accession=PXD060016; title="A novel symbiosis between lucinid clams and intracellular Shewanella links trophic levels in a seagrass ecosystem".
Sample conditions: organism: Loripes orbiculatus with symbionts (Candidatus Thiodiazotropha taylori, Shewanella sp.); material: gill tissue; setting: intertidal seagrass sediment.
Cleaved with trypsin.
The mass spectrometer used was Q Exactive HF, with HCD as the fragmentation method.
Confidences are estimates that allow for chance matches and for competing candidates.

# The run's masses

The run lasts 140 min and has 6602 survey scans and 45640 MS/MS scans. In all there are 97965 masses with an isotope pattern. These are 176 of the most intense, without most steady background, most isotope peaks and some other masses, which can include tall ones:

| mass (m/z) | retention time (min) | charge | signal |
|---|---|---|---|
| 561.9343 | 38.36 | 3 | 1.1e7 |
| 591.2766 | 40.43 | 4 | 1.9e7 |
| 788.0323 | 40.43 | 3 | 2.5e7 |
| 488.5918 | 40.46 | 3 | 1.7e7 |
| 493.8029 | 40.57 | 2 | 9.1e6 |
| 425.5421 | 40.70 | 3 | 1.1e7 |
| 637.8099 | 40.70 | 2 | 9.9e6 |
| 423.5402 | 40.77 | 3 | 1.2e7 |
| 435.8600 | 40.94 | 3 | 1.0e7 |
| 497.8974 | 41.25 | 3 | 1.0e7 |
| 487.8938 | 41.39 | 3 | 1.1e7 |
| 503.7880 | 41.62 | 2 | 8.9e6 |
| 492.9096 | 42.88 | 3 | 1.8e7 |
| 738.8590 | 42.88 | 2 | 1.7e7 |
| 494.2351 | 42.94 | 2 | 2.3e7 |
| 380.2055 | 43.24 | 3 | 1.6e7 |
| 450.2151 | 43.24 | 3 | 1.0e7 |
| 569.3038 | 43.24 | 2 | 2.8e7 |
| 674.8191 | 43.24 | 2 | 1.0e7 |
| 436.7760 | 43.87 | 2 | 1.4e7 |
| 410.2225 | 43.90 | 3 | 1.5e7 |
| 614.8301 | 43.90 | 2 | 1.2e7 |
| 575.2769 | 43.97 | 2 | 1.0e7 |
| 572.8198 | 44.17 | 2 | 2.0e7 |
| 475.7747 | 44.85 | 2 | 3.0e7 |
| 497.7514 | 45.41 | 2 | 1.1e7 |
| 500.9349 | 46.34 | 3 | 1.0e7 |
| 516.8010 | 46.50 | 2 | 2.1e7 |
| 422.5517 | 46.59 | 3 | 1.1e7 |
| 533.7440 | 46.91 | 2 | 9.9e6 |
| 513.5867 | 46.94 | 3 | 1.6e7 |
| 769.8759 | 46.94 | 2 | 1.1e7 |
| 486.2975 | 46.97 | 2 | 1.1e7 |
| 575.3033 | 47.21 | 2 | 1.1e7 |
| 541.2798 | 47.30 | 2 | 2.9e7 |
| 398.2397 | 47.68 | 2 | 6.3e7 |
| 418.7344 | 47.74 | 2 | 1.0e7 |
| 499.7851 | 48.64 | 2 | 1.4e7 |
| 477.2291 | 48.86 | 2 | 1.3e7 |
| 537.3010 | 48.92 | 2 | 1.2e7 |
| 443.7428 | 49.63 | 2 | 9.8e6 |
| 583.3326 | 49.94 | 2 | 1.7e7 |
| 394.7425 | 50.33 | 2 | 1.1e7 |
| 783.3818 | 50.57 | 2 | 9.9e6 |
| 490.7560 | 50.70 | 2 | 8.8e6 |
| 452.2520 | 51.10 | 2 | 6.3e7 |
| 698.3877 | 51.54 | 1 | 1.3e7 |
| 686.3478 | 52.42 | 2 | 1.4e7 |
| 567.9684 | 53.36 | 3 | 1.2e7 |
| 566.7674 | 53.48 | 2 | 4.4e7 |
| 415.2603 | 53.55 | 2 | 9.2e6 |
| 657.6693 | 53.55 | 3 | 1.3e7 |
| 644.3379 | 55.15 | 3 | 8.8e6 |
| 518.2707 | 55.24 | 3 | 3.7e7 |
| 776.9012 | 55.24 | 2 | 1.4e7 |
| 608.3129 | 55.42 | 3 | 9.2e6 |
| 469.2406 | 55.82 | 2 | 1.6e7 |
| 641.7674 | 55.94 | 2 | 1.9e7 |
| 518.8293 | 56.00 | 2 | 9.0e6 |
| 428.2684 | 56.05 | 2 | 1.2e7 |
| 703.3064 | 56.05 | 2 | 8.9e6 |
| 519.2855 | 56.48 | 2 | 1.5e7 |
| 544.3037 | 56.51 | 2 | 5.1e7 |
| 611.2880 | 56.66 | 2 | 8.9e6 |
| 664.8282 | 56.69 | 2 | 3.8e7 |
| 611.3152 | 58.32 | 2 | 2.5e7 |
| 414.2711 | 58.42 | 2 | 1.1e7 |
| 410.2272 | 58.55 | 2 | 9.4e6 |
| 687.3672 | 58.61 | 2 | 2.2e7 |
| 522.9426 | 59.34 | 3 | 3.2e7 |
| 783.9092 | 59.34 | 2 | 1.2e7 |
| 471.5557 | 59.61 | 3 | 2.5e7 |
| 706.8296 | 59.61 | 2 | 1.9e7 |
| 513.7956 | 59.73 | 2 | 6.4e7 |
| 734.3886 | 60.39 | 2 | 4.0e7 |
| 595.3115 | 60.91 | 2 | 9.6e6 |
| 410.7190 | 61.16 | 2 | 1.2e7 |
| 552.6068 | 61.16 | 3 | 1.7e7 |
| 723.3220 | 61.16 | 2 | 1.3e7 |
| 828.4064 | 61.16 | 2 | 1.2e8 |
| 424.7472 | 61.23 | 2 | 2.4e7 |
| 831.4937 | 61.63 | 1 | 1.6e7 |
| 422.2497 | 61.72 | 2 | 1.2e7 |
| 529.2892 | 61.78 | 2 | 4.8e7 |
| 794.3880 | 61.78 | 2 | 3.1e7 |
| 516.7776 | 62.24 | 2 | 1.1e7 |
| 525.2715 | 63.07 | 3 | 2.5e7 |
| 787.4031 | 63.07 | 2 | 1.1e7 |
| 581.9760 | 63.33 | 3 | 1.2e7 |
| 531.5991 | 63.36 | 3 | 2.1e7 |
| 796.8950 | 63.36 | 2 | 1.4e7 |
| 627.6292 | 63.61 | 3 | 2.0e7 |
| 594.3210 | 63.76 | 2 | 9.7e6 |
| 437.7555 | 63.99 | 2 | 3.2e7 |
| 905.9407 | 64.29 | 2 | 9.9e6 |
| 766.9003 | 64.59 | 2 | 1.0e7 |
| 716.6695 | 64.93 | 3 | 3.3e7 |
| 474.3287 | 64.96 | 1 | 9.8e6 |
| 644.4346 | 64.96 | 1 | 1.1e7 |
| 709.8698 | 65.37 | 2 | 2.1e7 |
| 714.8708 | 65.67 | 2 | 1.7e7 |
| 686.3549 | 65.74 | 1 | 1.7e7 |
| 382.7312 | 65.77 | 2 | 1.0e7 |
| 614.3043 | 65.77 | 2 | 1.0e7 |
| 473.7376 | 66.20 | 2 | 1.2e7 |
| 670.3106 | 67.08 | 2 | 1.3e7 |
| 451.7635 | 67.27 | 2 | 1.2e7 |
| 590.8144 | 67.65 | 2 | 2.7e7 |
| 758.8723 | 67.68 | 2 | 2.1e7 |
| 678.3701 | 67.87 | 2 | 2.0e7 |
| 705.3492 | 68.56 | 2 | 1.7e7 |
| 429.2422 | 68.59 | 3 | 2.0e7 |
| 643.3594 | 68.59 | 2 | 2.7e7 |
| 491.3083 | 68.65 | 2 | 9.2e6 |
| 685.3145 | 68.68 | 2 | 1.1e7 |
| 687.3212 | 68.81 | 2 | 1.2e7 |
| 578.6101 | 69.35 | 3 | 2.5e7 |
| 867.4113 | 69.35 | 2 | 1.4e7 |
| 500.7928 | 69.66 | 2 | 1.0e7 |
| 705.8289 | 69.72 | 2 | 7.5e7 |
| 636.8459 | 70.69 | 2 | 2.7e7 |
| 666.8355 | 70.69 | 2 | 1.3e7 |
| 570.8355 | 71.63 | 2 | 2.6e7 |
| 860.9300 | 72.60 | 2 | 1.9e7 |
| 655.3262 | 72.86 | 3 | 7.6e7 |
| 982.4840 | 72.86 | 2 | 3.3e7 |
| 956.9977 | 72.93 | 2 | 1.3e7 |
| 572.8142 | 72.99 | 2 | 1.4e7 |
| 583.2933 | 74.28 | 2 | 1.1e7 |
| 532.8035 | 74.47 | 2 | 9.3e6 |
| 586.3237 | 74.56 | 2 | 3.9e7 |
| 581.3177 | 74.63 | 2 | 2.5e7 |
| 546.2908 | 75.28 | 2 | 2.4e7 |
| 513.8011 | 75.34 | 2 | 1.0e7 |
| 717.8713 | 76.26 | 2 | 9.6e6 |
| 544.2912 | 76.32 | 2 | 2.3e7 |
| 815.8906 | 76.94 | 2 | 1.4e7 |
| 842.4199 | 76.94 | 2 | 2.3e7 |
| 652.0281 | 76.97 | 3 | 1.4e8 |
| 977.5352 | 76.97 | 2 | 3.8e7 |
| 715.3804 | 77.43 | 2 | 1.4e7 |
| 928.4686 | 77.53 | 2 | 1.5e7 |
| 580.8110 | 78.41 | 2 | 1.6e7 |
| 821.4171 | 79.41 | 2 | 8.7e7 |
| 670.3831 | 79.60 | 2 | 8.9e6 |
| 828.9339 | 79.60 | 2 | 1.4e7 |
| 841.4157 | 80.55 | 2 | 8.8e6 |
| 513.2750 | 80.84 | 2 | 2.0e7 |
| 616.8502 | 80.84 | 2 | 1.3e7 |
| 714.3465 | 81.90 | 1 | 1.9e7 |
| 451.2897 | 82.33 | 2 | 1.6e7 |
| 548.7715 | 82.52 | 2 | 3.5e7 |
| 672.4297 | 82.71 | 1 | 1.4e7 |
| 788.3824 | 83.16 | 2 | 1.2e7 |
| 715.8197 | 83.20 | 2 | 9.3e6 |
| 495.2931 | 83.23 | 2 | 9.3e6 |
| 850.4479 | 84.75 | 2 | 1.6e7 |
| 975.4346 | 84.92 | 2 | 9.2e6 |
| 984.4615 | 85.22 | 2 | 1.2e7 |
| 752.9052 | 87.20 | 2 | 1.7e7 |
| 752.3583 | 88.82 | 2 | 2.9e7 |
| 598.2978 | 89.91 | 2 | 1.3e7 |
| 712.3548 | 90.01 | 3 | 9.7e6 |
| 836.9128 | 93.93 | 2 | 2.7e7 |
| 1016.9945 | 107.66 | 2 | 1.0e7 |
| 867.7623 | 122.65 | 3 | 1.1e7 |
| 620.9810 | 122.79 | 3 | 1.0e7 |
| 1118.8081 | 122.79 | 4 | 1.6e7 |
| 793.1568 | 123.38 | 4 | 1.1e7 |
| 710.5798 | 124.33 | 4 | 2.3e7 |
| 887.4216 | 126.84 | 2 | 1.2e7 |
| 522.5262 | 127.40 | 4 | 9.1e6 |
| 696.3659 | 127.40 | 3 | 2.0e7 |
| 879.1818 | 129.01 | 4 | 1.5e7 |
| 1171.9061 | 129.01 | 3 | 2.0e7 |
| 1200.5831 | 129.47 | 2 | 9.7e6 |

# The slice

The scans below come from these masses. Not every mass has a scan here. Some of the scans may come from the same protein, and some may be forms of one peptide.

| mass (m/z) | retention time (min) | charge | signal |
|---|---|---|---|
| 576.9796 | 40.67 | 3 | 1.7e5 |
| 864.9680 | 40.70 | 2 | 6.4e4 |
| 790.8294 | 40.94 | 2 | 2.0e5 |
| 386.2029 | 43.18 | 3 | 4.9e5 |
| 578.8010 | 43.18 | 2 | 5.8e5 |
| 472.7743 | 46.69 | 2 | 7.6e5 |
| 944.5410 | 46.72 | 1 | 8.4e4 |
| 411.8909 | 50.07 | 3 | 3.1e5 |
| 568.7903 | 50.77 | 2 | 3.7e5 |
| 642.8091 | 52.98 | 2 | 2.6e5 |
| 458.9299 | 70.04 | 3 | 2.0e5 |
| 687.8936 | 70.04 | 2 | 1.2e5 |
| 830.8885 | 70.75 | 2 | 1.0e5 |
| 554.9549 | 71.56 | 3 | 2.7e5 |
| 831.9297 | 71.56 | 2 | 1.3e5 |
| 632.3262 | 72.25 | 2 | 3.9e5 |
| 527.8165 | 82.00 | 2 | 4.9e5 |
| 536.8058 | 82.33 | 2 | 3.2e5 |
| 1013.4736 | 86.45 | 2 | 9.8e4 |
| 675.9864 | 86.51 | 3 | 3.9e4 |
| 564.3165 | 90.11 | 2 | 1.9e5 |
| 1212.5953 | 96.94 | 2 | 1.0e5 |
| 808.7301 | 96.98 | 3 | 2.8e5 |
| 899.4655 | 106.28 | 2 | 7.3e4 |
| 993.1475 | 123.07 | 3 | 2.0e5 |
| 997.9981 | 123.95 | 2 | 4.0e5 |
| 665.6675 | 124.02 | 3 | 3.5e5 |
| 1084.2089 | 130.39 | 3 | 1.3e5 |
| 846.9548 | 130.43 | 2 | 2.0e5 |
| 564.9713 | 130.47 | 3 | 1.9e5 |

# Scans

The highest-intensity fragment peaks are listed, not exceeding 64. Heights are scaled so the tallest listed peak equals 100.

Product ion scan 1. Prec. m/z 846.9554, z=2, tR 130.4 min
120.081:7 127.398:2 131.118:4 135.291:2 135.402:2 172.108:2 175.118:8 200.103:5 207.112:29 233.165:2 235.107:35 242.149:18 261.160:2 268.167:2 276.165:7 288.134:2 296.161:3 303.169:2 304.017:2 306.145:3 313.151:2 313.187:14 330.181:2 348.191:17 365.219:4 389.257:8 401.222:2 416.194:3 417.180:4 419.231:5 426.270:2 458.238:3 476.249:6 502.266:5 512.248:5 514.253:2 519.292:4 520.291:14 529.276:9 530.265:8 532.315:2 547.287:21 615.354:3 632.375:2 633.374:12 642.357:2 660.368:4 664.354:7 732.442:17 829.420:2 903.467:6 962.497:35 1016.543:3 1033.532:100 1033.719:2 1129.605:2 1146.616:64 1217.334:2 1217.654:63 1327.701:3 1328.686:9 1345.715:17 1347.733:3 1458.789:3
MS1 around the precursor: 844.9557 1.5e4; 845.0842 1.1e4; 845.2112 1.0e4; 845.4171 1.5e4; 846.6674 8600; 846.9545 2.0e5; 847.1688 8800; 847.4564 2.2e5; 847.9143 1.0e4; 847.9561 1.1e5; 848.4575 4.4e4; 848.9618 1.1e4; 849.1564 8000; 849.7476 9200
Peptide: SFLQAIADDVLMLTR 99%
Protein: Molecular chaperone TorD family protein (JAZ07_09065, A0A9E4N4W9, Candidatus Thiodiazotropha)
Peak labels: y1 = 175.118; y2 = 276.165; y4 = 520.291; y5 = 633.374; y6 = 732.442; y8 = 962.497; y9 = 1033.532; y10 = 1146.616; y11 = 1217.654; y12 = 1345.715; y13 = 1458.789; b2 = 235.107; b3 = 348.191; b4 = 476.249; b5 = 547.287; b6 = 660.368; y12-H2O = 1327.701; y12-NH3 = 1328.686; y12-H2O(2+) = 664.354; b3-H2O = 330.181; b4-H2O = 458.238; b5-H2O = 529.276; b5-NH3 = 530.265; b6-H2O = 642.357; a2 = 207.112; a5 = 519.292; a6 = 632.375; int(QA-CO) = 172.108; int(QA) = 200.103; int(FL-CO) = 233.165; int(LQ) = 242.149; int(FL) = 261.160; int(LQA) = 313.187; int(LQAI) = 426.270; F immonium = 120.081

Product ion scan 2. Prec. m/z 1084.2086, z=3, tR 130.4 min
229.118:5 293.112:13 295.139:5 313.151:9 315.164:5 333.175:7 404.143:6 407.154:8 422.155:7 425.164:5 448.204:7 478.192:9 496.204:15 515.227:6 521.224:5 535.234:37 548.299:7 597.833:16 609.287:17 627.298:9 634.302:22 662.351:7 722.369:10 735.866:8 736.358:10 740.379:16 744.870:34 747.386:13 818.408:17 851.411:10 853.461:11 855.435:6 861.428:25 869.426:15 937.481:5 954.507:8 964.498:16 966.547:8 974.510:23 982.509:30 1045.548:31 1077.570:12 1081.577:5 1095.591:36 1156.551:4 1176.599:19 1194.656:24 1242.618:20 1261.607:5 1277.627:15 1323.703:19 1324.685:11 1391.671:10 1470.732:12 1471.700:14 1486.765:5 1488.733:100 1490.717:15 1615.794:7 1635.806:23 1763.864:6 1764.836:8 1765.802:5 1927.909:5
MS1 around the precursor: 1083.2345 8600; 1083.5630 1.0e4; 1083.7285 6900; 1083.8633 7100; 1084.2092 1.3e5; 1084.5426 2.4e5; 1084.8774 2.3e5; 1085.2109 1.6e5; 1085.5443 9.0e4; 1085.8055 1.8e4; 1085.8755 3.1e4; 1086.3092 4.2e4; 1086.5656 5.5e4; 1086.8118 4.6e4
Peptide: EPDTALLELLVEYEFPNTMALNLVSDEGK 99%
Protein: Molecular chaperone TorD family protein (JAZ07_09065, A0A9E4N4W9, Candidatus Thiodiazotropha)
Peak labels: y3 = 333.175; y4 = 448.204; y5 = 535.234; y6 = 634.302; y7 = 747.386; y8 = 861.428; y9 = 974.510; y10 = 1045.548; y11 = 1176.599; y12 = 1277.627; y13 = 1391.671; y14 = 1488.733; y14(2+) = 744.870; y15 = 1635.806; y15(2+) = 818.408; y16 = 1764.836; y17 = 1927.909; b6 = 627.298; b7 = 740.379; b8 = 869.426; b9 = 982.509; b10 = 1095.591; b11 = 1194.656; b12 = 1323.703; b13 = 1486.765; b14 = 1615.794; y3-H2O = 315.164; y14-H2O = 1470.732; y14-NH3 = 1471.700; y14-H2O(2+) = 735.866; y14-NH3(2+) = 736.358; b4-H2O = 425.164; b5-H2O = 496.204; b6-H2O = 609.287; b7-H2O = 722.369; b8-H2O = 851.411; b9-H2O = 964.498; b10-H2O = 1077.570; a9 = 954.507; int(VE) = 229.118; int(EY) = 293.112; int(PNT-H2O) = 295.139; int(PNT) = 313.151; int(EYE-H2O) = 404.143; int(EYE) = 422.155; int(PNTMA) = 515.227; int(VEYE) = 521.224

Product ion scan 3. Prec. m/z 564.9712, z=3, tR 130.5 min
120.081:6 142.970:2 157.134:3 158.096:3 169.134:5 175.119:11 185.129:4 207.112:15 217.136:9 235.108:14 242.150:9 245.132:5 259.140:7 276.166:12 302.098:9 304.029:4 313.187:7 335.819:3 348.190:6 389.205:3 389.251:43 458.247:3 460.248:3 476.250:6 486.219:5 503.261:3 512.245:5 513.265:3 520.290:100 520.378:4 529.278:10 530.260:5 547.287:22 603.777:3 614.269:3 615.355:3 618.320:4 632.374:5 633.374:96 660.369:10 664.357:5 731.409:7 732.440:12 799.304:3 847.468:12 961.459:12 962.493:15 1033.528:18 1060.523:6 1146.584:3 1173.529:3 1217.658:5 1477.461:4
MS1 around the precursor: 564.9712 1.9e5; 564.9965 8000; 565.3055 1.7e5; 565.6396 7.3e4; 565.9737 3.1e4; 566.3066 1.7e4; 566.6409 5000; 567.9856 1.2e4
Same neutral mass as scan 1, at another charge and at about the same time. Shared peaks include that scan's y1, y2, y4, y5, y6, y8, y9 and y11.
Peptide: SFLQAIADDVLMLTR 99%
Protein: Molecular chaperone TorD family protein (JAZ07_09065, A0A9E4N4W9, Candidatus Thiodiazotropha)
Peak labels: y1 = 175.119; y2 = 276.166; y3 = 389.251; y4 = 520.290; y5 = 633.374; y6 = 732.440; y7 = 847.468; y8 = 962.493; y9 = 1033.528; y11 = 1217.658; b2 = 235.108; b3 = 348.190; b4 = 476.250; b5 = 547.287; b6 = 660.369; b7 = 731.409; b9 = 961.459; b10 = 1060.523; y2-NH3 = 259.140; y4-NH3 = 503.261; y12-H2O(2+) = 664.357; b5-H2O = 529.278; b5-NH3 = 530.260; a2 = 207.112; a6 = 632.374; int(AI-CO) = 157.134; int(AI) = 185.129; int(LM-CO) = 217.136; int(LQ) = 242.150; int(LM) = 245.132; int(ADD) = 302.098; int(LQA) = 313.187; F immonium = 120.081

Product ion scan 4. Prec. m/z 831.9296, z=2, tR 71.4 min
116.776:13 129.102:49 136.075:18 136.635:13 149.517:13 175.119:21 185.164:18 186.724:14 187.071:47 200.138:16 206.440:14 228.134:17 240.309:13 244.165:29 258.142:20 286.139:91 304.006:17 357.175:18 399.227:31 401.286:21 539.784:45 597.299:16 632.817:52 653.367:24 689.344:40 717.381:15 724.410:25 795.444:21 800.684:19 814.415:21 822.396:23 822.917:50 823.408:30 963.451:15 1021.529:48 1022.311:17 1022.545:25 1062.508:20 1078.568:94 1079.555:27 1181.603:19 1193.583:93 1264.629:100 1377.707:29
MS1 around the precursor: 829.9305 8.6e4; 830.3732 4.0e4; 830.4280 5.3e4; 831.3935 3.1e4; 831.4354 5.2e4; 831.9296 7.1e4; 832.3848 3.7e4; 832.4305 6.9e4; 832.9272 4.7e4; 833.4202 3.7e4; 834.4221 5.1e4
Peptide: GEVIADGPEAAHDILR 99%
Protein: DNA-directed RNA polymerase subunit beta' (rpoC, A0A1E3UUN7, Shewanella xiamenensis)
Peak labels: y1 = 175.119; y3 = 401.286; y5 = 653.367; y6 = 724.410; y7 = 795.444; y9 = 1021.529; y10 = 1078.568; y10(2+) = 539.784; y11 = 1193.583; y11(2+) = 597.299; y12 = 1264.629; y12(2+) = 632.817; y13 = 1377.707; b2 = 187.071; b3 = 286.139; b4 = 399.227; a3 = 258.142; p-H2O(2+) = 822.917; p-NH3(2+) = 823.408; int(IADG) = 357.175

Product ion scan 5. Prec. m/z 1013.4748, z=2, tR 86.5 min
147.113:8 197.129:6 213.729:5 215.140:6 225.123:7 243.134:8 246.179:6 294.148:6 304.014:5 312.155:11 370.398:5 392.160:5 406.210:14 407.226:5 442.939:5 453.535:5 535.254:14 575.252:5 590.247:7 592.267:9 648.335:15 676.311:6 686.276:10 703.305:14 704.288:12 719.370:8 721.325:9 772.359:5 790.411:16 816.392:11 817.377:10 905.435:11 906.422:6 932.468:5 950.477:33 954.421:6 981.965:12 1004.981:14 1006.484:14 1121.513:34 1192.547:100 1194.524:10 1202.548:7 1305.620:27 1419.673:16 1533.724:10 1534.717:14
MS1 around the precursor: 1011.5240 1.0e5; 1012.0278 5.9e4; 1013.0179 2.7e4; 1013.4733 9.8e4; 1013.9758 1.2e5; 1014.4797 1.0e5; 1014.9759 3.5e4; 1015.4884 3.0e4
Peptide: ELSYNNIADTDAALEC(+57.02)VK 99%
Protein: Bifunctional purine biosynthesis protein PurH (purH, A0A9E4N5T3, Candidatus Thiodiazotropha)
Peak labels: y1 = 147.113; y2 = 246.179; y3 = 406.210; y4 = 535.254; y5 = 648.335; y6 = 719.370; y7 = 790.411; y9 = 1006.484; y11 = 1192.547; y12 = 1305.620; y13 = 1419.673; y14 = 1533.724; b2 = 243.134; b6 = 721.325; b8 = 905.435; b10 = 1121.513; b2-H2O = 225.123; b3-H2O = 312.155; b5-NH3 = 590.247; b6-H2O = 703.305; b6-NH3 = 704.288; b7-H2O = 816.392; b7-NH3 = 817.377; a2 = 215.140; y14+i = 1534.717

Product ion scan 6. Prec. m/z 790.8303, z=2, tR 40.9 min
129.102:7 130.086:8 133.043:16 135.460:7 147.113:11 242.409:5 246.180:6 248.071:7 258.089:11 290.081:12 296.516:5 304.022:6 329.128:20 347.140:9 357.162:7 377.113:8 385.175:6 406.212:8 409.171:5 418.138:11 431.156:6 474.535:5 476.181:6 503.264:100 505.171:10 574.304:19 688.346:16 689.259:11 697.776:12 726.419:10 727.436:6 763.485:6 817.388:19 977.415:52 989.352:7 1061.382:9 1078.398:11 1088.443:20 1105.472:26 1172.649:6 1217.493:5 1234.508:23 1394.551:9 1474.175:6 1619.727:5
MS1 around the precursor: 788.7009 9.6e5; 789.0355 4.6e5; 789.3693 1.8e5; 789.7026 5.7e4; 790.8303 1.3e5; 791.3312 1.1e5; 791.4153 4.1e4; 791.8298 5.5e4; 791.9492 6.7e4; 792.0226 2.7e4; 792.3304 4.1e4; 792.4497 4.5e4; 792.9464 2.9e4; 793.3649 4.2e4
Peptide: VSC(+57.02)EQC(+57.02)ENAPC(+57.02)VK 99%
Peak labels: y1 = 147.113; y2 = 246.180; y3 = 406.212; y4 = 503.264; y5 = 574.304; y6 = 688.346; y7 = 817.388; y8 = 977.415; y9 = 1105.472; y10 = 1234.508; y11 = 1394.551; y11(2+) = 697.776; b3 = 347.140; b4 = 476.181; b9 = 1078.398; y1-H2O = 129.102; y1-NH3 = 130.086; y9-NH3 = 1088.443; y10-NH3 = 1217.493; y11-NH3(2+) = 689.259; b3-H2O = 329.128; b8-H2O = 989.352; b9-NH3 = 1061.382; int(SC(+57.02)) = 248.071; int(PC(+57.02)) = 258.089; int(C(+57.02)E) = 290.081; int(PC(+57.02)V) = 357.162; int(SC(+57.02)E) = 377.113; int(C(+57.02)EQ) = 418.138; int(SC(+57.02)EQ) = 505.171; C(cam) immonium = 133.043

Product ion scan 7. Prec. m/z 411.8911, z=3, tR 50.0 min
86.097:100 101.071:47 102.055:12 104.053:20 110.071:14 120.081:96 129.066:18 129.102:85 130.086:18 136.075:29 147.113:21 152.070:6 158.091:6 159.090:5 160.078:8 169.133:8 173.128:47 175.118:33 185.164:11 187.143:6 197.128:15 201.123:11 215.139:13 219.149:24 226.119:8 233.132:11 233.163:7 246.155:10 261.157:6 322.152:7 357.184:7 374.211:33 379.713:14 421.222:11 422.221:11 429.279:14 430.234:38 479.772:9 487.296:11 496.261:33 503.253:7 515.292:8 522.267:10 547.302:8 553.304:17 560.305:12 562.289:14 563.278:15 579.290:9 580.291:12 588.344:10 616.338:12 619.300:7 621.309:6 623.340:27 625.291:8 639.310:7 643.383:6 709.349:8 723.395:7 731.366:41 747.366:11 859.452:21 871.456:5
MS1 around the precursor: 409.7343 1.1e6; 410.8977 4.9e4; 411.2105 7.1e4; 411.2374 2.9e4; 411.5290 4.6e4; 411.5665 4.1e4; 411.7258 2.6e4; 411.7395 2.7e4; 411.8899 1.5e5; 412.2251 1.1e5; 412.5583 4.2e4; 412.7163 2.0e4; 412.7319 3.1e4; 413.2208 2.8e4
Peptide: unknown

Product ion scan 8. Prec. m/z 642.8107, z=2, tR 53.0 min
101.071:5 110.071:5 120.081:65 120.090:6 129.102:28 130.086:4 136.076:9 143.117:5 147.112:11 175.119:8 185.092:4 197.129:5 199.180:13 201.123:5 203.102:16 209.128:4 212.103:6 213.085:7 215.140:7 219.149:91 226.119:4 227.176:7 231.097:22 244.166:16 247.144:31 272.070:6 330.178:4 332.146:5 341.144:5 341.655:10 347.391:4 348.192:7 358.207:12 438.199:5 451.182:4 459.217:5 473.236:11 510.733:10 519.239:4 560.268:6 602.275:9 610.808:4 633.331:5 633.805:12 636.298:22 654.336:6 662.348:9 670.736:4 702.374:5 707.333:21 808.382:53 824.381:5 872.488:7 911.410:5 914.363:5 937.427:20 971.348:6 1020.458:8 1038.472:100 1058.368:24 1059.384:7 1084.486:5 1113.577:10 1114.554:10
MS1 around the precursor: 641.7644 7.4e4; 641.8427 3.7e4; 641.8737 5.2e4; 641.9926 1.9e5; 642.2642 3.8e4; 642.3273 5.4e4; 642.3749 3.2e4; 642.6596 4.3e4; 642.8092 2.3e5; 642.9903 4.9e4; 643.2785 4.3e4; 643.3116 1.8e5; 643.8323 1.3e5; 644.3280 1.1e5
Peptide: FVTETAYDNPK 99%
Protein: GTP cyclohydrolase FolE2 (folE2, A0A9E4P3L9, Candidatus Thiodiazotropha)
Peak labels: y1 = 147.112; y2 = 244.166; y3 = 358.207; y4 = 473.236; y5 = 636.298; y6 = 707.333; y7 = 808.382; y8 = 937.427; y9 = 1038.472; b2 = 247.144; b3 = 348.192; y1-H2O = 129.102; y1-NH3 = 130.086; y9-H2O = 1020.458; y9-H2O(2+) = 510.733; b3-H2O = 330.178; b5-H2O = 560.268; a2 = 219.149; p-H2O(2+) = 633.805; int(VT) = 201.123; int(TE-CO) = 203.102; int(NP) = 212.103; int(TE-H2O) = 213.085; int(TE) = 231.097; int(TET) = 332.146; int(TAYD) = 451.182; F immonium = 120.081; Y immonium = 136.076

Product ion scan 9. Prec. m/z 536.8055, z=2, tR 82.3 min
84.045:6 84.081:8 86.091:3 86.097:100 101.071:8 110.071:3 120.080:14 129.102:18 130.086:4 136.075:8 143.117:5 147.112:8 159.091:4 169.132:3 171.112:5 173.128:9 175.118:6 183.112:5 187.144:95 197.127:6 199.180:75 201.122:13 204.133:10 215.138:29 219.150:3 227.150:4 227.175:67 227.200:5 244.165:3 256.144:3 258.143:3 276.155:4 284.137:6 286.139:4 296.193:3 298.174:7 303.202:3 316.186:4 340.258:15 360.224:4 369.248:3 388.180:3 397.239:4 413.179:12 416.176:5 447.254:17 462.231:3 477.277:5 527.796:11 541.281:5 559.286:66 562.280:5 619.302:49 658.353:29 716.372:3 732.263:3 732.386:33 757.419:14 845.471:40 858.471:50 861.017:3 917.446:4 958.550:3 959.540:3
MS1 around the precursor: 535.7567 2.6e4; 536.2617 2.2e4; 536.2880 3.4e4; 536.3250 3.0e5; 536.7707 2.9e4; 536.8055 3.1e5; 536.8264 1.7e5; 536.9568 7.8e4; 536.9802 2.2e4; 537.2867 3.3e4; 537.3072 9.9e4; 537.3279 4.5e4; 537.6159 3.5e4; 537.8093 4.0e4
Peptide: TLTVVPWEK 99%
Protein: Ribosome-recycling factor (frr, A0A944QSZ4, Candidatus Thiodiazotropha)
Peak labels: y1 = 147.112; y2 = 276.155; y3 = 462.231; y4 = 559.286; y5 = 658.353; y6 = 757.419; y7 = 858.471; b2 = 215.138; b3 = 316.186; y1-H2O = 129.102; y1-NH3 = 130.086; y2-H2O = 258.143; y4-H2O = 541.281; y8-H2O(2+) = 477.277; b2-H2O = 197.127; b3-H2O = 298.174; b4-H2O = 397.239; a2 = 187.144; p-H2O(2+) = 527.796; int(TV-CO) = 173.128; int(TV-H2O) = 183.112; int(TV) = 201.122; int(PW-CO) = 256.144; int(PW) = 284.137; int(PWE) = 413.179; E-H2O immonium = 84.045; K-NH3 immonium = 84.081; L/I immonium = 86.097; W immonium = 159.091

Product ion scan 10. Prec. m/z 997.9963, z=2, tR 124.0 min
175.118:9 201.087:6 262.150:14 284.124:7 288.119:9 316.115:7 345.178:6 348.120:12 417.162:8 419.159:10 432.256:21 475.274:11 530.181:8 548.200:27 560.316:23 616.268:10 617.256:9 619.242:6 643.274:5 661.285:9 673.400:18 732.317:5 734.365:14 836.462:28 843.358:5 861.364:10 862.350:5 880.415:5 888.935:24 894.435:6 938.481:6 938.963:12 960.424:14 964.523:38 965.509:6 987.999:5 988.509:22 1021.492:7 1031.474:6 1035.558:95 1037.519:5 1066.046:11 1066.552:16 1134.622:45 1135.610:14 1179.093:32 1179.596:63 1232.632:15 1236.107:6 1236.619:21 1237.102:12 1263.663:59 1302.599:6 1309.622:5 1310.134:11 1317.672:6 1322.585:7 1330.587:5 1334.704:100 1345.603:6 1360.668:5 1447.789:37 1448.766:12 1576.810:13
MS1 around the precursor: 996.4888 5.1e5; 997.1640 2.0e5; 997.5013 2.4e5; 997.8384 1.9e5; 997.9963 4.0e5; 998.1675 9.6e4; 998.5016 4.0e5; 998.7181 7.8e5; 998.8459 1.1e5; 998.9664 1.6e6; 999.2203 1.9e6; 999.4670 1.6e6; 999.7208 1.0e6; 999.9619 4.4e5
Peptide: MTDAEIAEVAQYIQGLSR 99%
Protein: C-type cytochrome (JAZ07_02355, A0A9E4N2C4, Candidatus Thiodiazotropha)
Peak labels: y1 = 175.118; y2 = 262.150; y4 = 432.256; y5 = 560.316; y6 = 673.400; y7 = 836.462; y8 = 964.523; y9 = 1035.558; y10 = 1134.622; y11 = 1263.663; y12 = 1334.704; y13 = 1447.789; y14 = 1576.810; b3 = 348.120; b4 = 419.159; b5 = 548.200; b6 = 661.285; b7 = 732.317; b8 = 861.364; b9 = 960.424; b10 = 1031.474; b12 = 1322.585; y12-NH3 = 1317.672; b6-H2O = 643.274; b8-H2O = 843.358; int(AE) = 201.087; int(TDA) = 288.119; int(DAE) = 316.115; int(TDAE) = 417.162

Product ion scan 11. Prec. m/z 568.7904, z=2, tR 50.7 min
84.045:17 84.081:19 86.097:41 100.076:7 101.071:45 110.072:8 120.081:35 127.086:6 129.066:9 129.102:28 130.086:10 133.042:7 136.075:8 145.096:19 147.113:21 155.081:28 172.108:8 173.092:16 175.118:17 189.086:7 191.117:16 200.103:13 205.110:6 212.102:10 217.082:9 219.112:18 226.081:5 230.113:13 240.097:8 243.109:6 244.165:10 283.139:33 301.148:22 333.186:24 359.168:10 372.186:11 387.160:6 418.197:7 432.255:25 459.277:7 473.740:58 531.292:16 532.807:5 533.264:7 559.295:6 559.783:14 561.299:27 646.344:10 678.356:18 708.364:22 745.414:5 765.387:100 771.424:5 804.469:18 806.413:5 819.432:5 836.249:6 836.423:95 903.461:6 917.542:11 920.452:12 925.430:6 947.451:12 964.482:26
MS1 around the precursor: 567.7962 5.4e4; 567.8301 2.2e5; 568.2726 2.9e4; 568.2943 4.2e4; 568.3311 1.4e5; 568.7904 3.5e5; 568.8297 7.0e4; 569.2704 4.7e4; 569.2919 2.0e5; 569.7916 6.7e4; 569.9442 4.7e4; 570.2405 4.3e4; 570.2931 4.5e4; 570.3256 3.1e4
Peptide: ATQAGFEVGTR 99%
Protein: Outer membrane channel protein TolC (tolC, A0A7T8IN61, Shewanella algae)
Peak labels: y1 = 175.118; y3 = 333.186; y4 = 432.255; y5 = 561.299; y6 = 708.364; y7 = 765.387; y8 = 836.423; y9 = 964.482; y10(2+) = 533.264; b2 = 173.092; b3 = 301.148; b4 = 372.186; y9-NH3 = 947.451; y9-H2O(2+) = 473.740; b2-H2O = 155.081; b3-H2O = 283.139; a2 = 145.096; p-H2O(2+) = 559.783; int(AG) = 129.066; int(QA-CO) = 172.108; int(QA) = 200.103; int(TQ-H2O) = 212.102; int(TQ) = 230.113; E-H2O immonium = 84.045; Q immonium = 101.071; F immonium = 120.081

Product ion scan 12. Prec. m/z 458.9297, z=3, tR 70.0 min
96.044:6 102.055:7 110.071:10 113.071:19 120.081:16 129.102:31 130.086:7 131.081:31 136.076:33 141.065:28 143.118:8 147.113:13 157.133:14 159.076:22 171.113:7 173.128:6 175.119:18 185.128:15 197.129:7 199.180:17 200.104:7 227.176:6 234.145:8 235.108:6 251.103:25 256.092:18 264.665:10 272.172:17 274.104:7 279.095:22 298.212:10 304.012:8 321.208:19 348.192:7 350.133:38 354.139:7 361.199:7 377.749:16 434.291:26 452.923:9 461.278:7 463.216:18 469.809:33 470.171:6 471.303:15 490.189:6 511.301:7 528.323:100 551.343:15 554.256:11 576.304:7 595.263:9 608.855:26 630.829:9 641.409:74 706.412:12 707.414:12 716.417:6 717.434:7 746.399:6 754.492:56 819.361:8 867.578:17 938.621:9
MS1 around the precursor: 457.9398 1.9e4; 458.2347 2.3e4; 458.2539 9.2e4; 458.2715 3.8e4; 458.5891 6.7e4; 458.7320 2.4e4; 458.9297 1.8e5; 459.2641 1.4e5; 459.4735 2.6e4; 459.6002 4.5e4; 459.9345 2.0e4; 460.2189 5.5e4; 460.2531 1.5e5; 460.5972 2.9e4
Peptide: GTDYAILIGAKPR 99%
Protein: malate dehydrogenase (JAZ07_14600, A0A9E4KFW9, Candidatus Thiodiazotropha)
Peak labels: y1 = 175.119; y2 = 272.172; y4 = 471.303; y5 = 528.323; y5(2+) = 264.665; y6 = 641.409; y6(2+) = 321.208; y7 = 754.492; y7(2+) = 377.749; y8 = 867.578; y8(2+) = 434.291; y9 = 938.621; y9(2+) = 469.809; y10(2+) = 551.343; y11(2+) = 608.855; b2 = 159.076; b3 = 274.104; y5-NH3 = 511.301; b2-H2O = 141.065; b3-H2O = 256.092; b5-H2O = 490.189; a2 = 131.081; p-H2O(3+) = 452.923; int(IG-CO) = 143.118; int(AI-CO) = 157.133; int(IG) = 171.113; int(AI) = 185.128; int(IL-CO) = 199.180; int(IL) = 227.176; int(YA) = 235.108; int(DY-CO) = 251.103; int(DY) = 279.095; int(AIL) = 298.212; int(YAI) = 348.192; int(DYA) = 350.133; int(YAIL) = 461.278; int(DYAI) = 463.216; Y immonium = 136.076

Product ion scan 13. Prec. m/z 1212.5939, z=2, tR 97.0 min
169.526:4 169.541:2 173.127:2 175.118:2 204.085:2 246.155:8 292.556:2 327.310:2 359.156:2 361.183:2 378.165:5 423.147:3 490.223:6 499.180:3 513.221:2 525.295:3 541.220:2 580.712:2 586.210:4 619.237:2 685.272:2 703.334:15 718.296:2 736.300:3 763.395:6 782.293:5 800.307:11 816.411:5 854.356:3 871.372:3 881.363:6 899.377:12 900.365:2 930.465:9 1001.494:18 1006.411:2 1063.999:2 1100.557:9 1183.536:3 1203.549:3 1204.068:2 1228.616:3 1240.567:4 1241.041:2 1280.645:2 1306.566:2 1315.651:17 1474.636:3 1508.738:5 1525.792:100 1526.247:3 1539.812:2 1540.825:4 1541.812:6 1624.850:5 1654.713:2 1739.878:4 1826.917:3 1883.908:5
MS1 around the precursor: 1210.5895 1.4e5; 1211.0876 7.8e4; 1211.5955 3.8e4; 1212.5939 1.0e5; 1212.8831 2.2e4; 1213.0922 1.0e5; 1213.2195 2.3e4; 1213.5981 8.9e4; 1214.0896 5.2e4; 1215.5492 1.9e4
Peptide: VDYYGSDVPISQVANINVEDAR 99%
Protein: a variant or close relative of Ribosome-recycling factor (frr, A0A944QSZ4, Candidatus Thiodiazotropha)
Peak labels: y1 = 175.118; y2 = 246.155; y3 = 361.183; y4 = 490.223; y6 = 703.334; y7 = 816.411; y8 = 930.465; y9 = 1001.494; y10 = 1100.557; y11 = 1228.616; y12 = 1315.651; y14 = 1525.792; y14(2+) = 763.395; y15 = 1624.850; y16 = 1739.878; y17 = 1826.917; y18 = 1883.908; b3 = 378.165; b4 = 541.220; b6 = 685.272; b7 = 800.307; b8 = 899.377; y14-NH3 = 1508.738; b7-H2O = 782.293; b8-H2O = 881.363; b12-H2O = 1306.566; a8 = 871.372; p-NH3(2+) = 1204.068; int(GSDV) = 359.156; int(YGSD) = 423.147; int(DYYG) = 499.180

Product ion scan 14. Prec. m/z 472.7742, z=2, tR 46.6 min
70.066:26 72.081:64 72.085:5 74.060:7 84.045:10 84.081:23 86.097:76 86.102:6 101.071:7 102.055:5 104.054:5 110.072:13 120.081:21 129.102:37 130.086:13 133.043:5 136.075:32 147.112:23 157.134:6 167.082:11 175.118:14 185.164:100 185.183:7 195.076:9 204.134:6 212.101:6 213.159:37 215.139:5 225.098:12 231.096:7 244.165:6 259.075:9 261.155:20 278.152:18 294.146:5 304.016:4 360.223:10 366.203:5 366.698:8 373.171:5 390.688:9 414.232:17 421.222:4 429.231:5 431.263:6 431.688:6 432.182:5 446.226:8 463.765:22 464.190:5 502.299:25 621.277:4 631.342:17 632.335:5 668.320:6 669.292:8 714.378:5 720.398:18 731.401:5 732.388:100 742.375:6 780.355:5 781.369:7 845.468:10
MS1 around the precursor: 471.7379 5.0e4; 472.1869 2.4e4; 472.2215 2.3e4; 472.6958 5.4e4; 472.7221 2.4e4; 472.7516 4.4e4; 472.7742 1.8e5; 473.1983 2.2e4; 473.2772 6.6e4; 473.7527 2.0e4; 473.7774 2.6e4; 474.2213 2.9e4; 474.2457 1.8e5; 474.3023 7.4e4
Peptide: VLTEAAVGGK 99%
Protein: DNA-directed RNA polymerase subunit beta' (rpoC, A0A1E3UUN7, Shewanella xiamenensis)
Peak labels: y1 = 147.112; y2 = 204.134; y3 = 261.155; y4 = 360.223; y5 = 431.263; y6 = 502.299; y7 = 631.342; y8 = 732.388; y8(2+) = 366.698; y9 = 845.468; b2 = 213.159; y1-H2O = 129.102; y1-NH3 = 130.086; y5-NH3 = 414.232; y8-H2O = 714.378; a2 = 185.164; p-H2O(2+) = 463.765; int(LT) = 215.139; int(TE) = 231.096; int(TEAA) = 373.171; V immonium = 72.081; T immonium = 74.060; E-H2O immonium = 84.045; K-NH3 immonium = 84.081; L/I immonium = 86.097; E immonium = 102.055

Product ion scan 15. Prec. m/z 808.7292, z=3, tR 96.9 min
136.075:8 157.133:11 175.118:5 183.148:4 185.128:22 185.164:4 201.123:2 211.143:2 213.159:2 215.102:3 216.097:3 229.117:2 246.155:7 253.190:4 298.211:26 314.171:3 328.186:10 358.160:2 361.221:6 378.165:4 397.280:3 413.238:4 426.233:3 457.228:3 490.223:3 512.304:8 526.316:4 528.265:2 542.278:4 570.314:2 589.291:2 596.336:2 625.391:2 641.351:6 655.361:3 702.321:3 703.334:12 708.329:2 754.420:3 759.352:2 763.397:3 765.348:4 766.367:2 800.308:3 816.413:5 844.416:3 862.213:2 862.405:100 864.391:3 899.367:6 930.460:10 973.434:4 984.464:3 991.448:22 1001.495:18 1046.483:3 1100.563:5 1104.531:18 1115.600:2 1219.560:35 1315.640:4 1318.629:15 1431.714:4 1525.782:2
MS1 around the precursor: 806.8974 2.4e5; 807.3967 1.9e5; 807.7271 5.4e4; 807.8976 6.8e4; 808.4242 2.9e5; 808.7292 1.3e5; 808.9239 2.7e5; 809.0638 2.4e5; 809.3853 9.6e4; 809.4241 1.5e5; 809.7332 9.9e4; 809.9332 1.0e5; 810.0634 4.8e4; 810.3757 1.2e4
The same neutral mass as scan 13, in a different charge state and at about the same time. The peaks in common include scan 13's y4, y6, y7, y8, y9, y10, y14 and y14(2+).
Peptide: VDYYGSDVPISQVANINVEDAR 99%
Protein: a variant or close relative of Ribosome-recycling factor (frr, A0A944QSZ4, Candidatus Thiodiazotropha)
Peak labels: y1 = 175.118; y2 = 246.155; y4 = 490.223; y5 = 589.291; y6 = 703.334; y7 = 816.413; y8 = 930.460; y9 = 1001.495; y10 = 1100.563; y14 = 1525.782; y14(2+) = 763.397; b2 = 215.102; b3 = 378.165; b7 = 800.308; b8 = 899.367; y9-NH3 = 984.464; y10-NH3(2+) = 542.278; int(PISQ) = 426.233; int(PISQVA) = 596.336; Y immonium = 136.075
Apparently also in the isolation window: AILVDLEPGTMDSVR, charge 2, m/z 808.42; its peaks: b2 = 185.128; b3 = 298.211; b4 = 397.280; b5 = 512.304; b6 = 625.391; y6 = 708.329; y7 = 765.348; y8 = 862.405; y9 = 991.448; y10 = 1104.531; y11 = 1219.560; y12 = 1318.629; y13 = 1431.714

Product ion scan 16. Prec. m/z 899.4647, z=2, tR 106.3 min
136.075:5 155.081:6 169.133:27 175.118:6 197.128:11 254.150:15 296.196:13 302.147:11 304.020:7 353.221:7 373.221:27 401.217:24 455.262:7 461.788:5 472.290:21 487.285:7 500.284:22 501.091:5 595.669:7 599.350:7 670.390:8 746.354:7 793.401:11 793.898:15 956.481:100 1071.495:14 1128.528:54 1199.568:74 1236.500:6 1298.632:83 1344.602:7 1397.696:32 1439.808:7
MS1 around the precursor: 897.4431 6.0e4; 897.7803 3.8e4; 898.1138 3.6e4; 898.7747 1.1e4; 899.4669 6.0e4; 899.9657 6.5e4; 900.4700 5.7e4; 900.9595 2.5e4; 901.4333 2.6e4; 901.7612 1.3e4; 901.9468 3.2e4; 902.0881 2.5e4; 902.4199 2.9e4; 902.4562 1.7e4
Peptide: FGPVVVAGDPLSSSFYR 99%
Protein: Uncharacterized protein (JAY77_05835, A0A9E4JX05, Candidatus Thiodiazotropha)
Peak labels: y1 = 175.118; y6 = 746.354; y8 = 956.481; y9 = 1071.495; y10 = 1128.528; y11 = 1199.568; y12 = 1298.632; y13 = 1397.696; b3 = 302.147; b4 = 401.217; b5 = 500.284; b6 = 599.350; b7 = 670.390; a4 = 373.221; a5 = 472.290; int(GP) = 155.081; int(PV-CO) = 169.133; int(PV) = 197.128; int(GPV) = 254.150; int(PVV) = 296.196; Y immonium = 136.075

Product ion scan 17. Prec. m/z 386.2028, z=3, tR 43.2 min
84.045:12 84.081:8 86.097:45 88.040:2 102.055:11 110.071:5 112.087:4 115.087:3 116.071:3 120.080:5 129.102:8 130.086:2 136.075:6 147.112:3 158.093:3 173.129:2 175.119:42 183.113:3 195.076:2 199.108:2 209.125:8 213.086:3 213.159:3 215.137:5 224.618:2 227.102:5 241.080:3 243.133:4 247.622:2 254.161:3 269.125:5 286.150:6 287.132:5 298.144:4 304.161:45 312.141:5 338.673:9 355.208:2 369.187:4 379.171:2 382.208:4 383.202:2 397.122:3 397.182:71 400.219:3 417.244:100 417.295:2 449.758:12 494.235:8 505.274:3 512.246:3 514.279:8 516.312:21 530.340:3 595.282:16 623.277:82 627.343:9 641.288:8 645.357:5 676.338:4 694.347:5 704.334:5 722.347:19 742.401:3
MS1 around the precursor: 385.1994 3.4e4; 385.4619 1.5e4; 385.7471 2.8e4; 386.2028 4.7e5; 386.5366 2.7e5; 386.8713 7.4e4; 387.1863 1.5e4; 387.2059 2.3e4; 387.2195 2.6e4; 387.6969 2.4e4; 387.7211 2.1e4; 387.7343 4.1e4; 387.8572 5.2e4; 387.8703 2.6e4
Peptide: EERPEVLER 99%
Protein: Cytochrome c-551 (JAZ07_11615, A0A9E4KDN5, Candidatus Thiodiazotropha)
Peak labels: y1 = 175.119; y2 = 304.161; y3 = 417.244; y3(2+) = 209.125; y4 = 516.312; y5 = 645.357; y6 = 742.401; y7(2+) = 449.758; y8(2+) = 514.279; b4 = 512.246; b5 = 641.288; y1-NH3 = 158.093; y2-H2O = 286.150; y2-NH3 = 287.132; y3-NH3 = 400.219; y5-H2O = 627.343; y8-H2O(2+) = 505.274; b2-H2O = 241.080; b3-H2O = 397.182; b4-H2O = 494.235; b4-H2O(2+) = 247.622; b5-H2O = 623.277; b5-H2O(2+) = 312.141; b6-H2O = 722.347; a1 = 102.055; int(PE-CO) = 199.108; int(VL) = 213.159; int(LE-CO) = 215.137; int(PE) = 227.102; int(LE) = 243.133; int(RP) = 254.161; int(ERP) = 383.202; E-H2O immonium = 84.045; L/I immonium = 86.097; R-NH3 immonium = 112.087

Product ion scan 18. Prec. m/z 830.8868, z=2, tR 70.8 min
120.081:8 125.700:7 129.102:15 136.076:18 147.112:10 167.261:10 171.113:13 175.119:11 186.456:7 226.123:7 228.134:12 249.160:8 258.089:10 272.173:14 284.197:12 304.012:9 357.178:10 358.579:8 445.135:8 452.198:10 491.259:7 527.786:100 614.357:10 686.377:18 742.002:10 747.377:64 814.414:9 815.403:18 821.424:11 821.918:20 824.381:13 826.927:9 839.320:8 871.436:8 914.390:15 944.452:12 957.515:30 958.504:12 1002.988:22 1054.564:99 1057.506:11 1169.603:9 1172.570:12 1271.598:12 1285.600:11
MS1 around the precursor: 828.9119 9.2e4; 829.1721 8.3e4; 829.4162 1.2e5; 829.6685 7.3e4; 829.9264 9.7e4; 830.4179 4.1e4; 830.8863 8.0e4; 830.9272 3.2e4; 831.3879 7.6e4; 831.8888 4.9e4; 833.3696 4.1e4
Peptide: no confident match

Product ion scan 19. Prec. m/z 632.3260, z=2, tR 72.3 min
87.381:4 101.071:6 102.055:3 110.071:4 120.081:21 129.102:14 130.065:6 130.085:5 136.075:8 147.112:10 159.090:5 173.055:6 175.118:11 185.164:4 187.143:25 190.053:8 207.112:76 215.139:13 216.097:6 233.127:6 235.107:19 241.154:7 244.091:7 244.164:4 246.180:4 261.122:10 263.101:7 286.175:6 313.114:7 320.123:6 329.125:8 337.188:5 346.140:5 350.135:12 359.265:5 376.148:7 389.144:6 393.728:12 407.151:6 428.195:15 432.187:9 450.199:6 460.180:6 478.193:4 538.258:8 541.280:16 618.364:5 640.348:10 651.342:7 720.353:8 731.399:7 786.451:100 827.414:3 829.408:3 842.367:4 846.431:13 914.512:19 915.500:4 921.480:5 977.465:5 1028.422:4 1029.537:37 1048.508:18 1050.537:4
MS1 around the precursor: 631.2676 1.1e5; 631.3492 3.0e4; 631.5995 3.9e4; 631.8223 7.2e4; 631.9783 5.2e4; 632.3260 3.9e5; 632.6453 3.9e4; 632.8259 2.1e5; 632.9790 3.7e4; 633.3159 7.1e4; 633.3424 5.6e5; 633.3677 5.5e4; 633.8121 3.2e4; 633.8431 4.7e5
Peptide: SFDGAPAC(+57.02)VIVK 99%
Protein: Bifunctional purine biosynthesis protein PurH (purH, A0A9E4N5T3, Candidatus Thiodiazotropha)
Peak labels: y1 = 147.112; y2 = 246.180; y3 = 359.265; y5 = 618.364; y7 = 786.451; y7(2+) = 393.728; y9 = 914.512; y10 = 1029.537; b2 = 235.107; b3 = 350.135; b4 = 407.151; b5 = 478.193; y1-H2O = 129.102; y1-NH3 = 130.085; b4-H2O = 389.144; b5-H2O = 460.180; a2 = 207.112; a5 = 450.199; int(DG) = 173.055; int(DGA) = 244.091; int(FD) = 263.101; int(FDG) = 320.123; int(PAC(+57.02)) = 329.125; int(PAC(+57.02)V) = 428.195; int(PAC(+57.02)VI) = 541.280; int(PAC(+57.02)VIV) = 640.348; F immonium = 120.081

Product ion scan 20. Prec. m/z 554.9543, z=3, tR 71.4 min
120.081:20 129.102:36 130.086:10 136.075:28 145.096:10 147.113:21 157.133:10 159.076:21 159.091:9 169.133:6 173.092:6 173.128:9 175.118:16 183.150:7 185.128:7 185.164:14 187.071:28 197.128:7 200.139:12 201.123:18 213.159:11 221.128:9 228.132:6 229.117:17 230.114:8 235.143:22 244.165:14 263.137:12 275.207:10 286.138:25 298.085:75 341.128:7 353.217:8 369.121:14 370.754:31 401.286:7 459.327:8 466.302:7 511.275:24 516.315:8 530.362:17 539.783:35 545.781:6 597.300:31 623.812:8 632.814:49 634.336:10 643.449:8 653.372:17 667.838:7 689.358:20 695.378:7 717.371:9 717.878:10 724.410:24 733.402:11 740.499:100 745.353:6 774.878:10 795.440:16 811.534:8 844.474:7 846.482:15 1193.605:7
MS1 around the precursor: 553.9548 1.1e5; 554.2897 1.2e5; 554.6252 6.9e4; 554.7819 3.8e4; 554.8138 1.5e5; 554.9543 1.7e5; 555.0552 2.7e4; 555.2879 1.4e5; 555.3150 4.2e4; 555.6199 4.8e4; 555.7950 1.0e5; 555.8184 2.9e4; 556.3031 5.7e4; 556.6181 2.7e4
The same neutral mass as scan 4, at another charge and at about the same time. The peaks in common include that scan's y3, y5, y6, y7, y10(2+), y11, y11(2+) and y12(2+).
Peptide: GEVIADGPEAAHDILR 99%
Protein: DNA-directed RNA polymerase subunit beta' (rpoC, A0A1E3UUN7, Shewanella xiamenensis)
Peak labels: y1 = 175.118; y3 = 401.286; y4 = 516.315; y5 = 653.372; y6 = 724.410; y7 = 795.440; y9(2+) = 511.275; y10(2+) = 539.783; y11 = 1193.605; y11(2+) = 597.300; y12(2+) = 632.814; y13(2+) = 689.358; b2 = 187.071; b3 = 286.138; y12-H2O(2+) = 623.812; a2 = 159.076

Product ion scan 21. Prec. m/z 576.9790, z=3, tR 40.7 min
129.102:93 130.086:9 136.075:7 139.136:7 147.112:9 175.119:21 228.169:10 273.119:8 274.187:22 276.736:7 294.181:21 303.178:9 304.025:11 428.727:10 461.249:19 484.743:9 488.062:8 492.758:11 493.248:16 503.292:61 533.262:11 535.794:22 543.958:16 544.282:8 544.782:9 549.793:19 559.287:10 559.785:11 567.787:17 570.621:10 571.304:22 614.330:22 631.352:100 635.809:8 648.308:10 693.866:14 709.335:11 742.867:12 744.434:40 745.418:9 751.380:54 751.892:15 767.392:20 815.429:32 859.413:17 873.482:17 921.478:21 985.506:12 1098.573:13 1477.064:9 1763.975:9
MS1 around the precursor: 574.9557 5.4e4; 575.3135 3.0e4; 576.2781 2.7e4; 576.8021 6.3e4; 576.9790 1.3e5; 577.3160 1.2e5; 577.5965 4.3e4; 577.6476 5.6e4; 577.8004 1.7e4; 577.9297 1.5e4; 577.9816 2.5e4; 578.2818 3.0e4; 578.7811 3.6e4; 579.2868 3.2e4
Peptide: VKDKQEQELQSIQR 99%
Protein: TIGR04211 family SH3 domain-containing protein (JAZ07_18190, A0A9E4N6B0, Candidatus Thiodiazotropha)
Peak labels: y1 = 175.119; y2 = 303.178; y4 = 503.292; y5 = 631.352; y6 = 744.434; y7 = 873.482; y11(2+) = 693.866; y12(2+) = 751.380; y13(2+) = 815.429; y13(3+) = 543.958; b2 = 228.169; b7(2+) = 428.727; b8 = 985.506; b8(2+) = 493.248; b9 = 1098.573; b9(2+) = 549.793; y5-NH3 = 614.330; y8-NH3(2+) = 492.758; y12-NH3(2+) = 742.867; b8-NH3(2+) = 484.743; p-NH3(3+) = 571.304

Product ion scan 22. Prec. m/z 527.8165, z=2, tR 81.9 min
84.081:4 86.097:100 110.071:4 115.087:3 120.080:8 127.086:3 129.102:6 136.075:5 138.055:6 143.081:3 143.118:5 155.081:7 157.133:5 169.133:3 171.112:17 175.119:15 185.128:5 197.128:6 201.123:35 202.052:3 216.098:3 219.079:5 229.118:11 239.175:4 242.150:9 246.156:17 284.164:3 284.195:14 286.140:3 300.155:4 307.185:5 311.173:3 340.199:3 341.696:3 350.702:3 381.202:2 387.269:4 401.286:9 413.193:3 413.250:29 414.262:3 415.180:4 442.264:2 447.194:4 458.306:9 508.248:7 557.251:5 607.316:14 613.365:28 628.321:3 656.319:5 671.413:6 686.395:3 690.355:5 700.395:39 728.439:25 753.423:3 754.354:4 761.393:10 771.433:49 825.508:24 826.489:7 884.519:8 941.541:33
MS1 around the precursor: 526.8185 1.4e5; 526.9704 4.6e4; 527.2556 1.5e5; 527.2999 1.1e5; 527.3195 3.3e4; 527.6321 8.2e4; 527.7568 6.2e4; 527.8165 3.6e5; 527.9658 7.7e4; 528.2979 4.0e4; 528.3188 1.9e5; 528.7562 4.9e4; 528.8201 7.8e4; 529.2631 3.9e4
Peptide: IGLASPDLIR 99%
Protein: DNA-directed RNA polymerase subunit beta' (rpoC, A0A1E3UUN7, Shewanella xiamenensis)
Peak labels: y1 = 175.119; y3 = 401.286; y5 = 613.365; y5(2+) = 307.185; y6 = 700.395; y6(2+) = 350.702; y7 = 771.433; y8 = 884.519; y9 = 941.541; b2 = 171.112; b3 = 284.195; b5 = 442.264; y6-H2O(2+) = 341.696; y7-H2O = 753.423; a2 = 143.118; int(LA-CO) = 157.133; int(LA) = 185.128; int(DL-CO) = 201.123; int(DL) = 229.118; int(GLA) = 242.150; L/I immonium = 86.097

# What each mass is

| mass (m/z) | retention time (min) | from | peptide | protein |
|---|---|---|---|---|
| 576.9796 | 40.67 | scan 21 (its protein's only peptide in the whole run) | VKDKQEQELQSIQR | TIGR04211 family SH3 domain-containing protein (A0A9E4N6B0) (rests on one peptide) |
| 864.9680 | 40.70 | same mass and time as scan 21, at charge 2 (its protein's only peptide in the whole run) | VKDKQEQELQSIQR | TIGR04211 family SH3 domain-containing protein (A0A9E4N6B0) (rests on one peptide) |
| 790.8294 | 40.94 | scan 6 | VSC(+57.02)EQC(+57.02)ENAPC(+57.02)VK | - |
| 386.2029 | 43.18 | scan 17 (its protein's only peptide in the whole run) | EERPEVLER | Cytochrome c-551 (A0A9E4KDN5) (rests on one peptide) |
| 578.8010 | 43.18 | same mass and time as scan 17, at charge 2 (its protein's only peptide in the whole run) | EERPEVLER | Cytochrome c-551 (A0A9E4KDN5) (rests on one peptide) |
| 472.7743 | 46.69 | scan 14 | VLTEAAVGGK | rpoC |
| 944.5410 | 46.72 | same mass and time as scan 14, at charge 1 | VLTEAAVGGK | rpoC |
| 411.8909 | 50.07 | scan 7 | unassigned | - |
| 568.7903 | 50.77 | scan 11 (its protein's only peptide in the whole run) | ATQAGFEVGTR | tolC (rests on one peptide) |
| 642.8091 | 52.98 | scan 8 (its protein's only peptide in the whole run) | FVTETAYDNPK | folE2 (rests on one peptide) |
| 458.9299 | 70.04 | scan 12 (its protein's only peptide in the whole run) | GTDYAILIGAKPR | malate dehydrogenase (A0A9E4KFW9) (rests on one peptide) |
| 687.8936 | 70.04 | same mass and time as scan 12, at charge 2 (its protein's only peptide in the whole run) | GTDYAILIGAKPR | malate dehydrogenase (A0A9E4KFW9) (rests on one peptide) |
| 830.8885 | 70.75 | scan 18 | unassigned | - |
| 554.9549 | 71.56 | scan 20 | GEVIADGPEAAHDILR | rpoC |
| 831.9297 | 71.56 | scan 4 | GEVIADGPEAAHDILR | rpoC |
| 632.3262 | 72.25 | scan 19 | SFDGAPAC(+57.02)VIVK | purH |
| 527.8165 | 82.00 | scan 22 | IGLASPDLIR | rpoC |
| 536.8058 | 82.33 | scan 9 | TLTVVPWEK | frr |
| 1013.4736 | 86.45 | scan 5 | ELSYNNIADTDAALEC(+57.02)VK | purH |
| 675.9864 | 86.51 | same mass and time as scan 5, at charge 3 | ELSYNNIADTDAALEC(+57.02)VK | purH |
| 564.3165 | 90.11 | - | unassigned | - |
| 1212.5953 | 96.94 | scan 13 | VDYYGSDVPISQVANINVEDAR | a variant or close relative of frr |
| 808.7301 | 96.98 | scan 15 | VDYYGSDVPISQVANINVEDAR | a variant or close relative of frr |
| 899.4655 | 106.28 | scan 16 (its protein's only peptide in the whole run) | FGPVVVAGDPLSSSFYR | Uncharacterized protein (A0A9E4JX05) (rests on one peptide) |
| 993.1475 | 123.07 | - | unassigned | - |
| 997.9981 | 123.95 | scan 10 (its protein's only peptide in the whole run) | MTDAEIAEVAQYIQGLSR | C-type cytochrome (A0A9E4N2C4) (rests on one peptide) |
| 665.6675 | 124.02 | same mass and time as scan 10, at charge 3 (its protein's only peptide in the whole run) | MTDAEIAEVAQYIQGLSR | C-type cytochrome (A0A9E4N2C4) (rests on one peptide) |
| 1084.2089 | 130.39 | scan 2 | EPDTALLELLVEYEFPNTMALNLVSDEGK | Molecular chaperone TorD family protein (A0A9E4N4W9) |
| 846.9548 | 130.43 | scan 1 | SFLQAIADDVLMLTR | Molecular chaperone TorD family protein (A0A9E4N4W9) |
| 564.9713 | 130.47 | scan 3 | SFLQAIADDVLMLTR | Molecular chaperone TorD family protein (A0A9E4N4W9) |

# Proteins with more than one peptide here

- Scans 1, 2 and 3: 2 peptides of Molecular chaperone TorD family protein (JAZ07_09065, A0A9E4N4W9, Candidatus Thiodiazotropha). These scans cover residues 18-32 and 37-65 of its 257 residues.
- Scans 4, 14, 20 and 22: 3 peptides of DNA-directed RNA polymerase subunit beta' (rpoC, A0A1E3UUN7, Shewanella xiamenensis). These scans cover residues 22-31, 1207-1222 and 1331-1340 of its 1405 residues.
- Scans 5 and 19: 2 peptides of Bifunctional purine biosynthesis protein PurH (purH, A0A9E4N5T3, Candidatus Thiodiazotropha). These scans cover residues 249-278 of its 519 residues.
- Scans 9, 13 and 15: 2 peptides of Ribosome-recycling factor (frr, A0A944QSZ4, Candidatus Thiodiazotropha) or of its close relatives.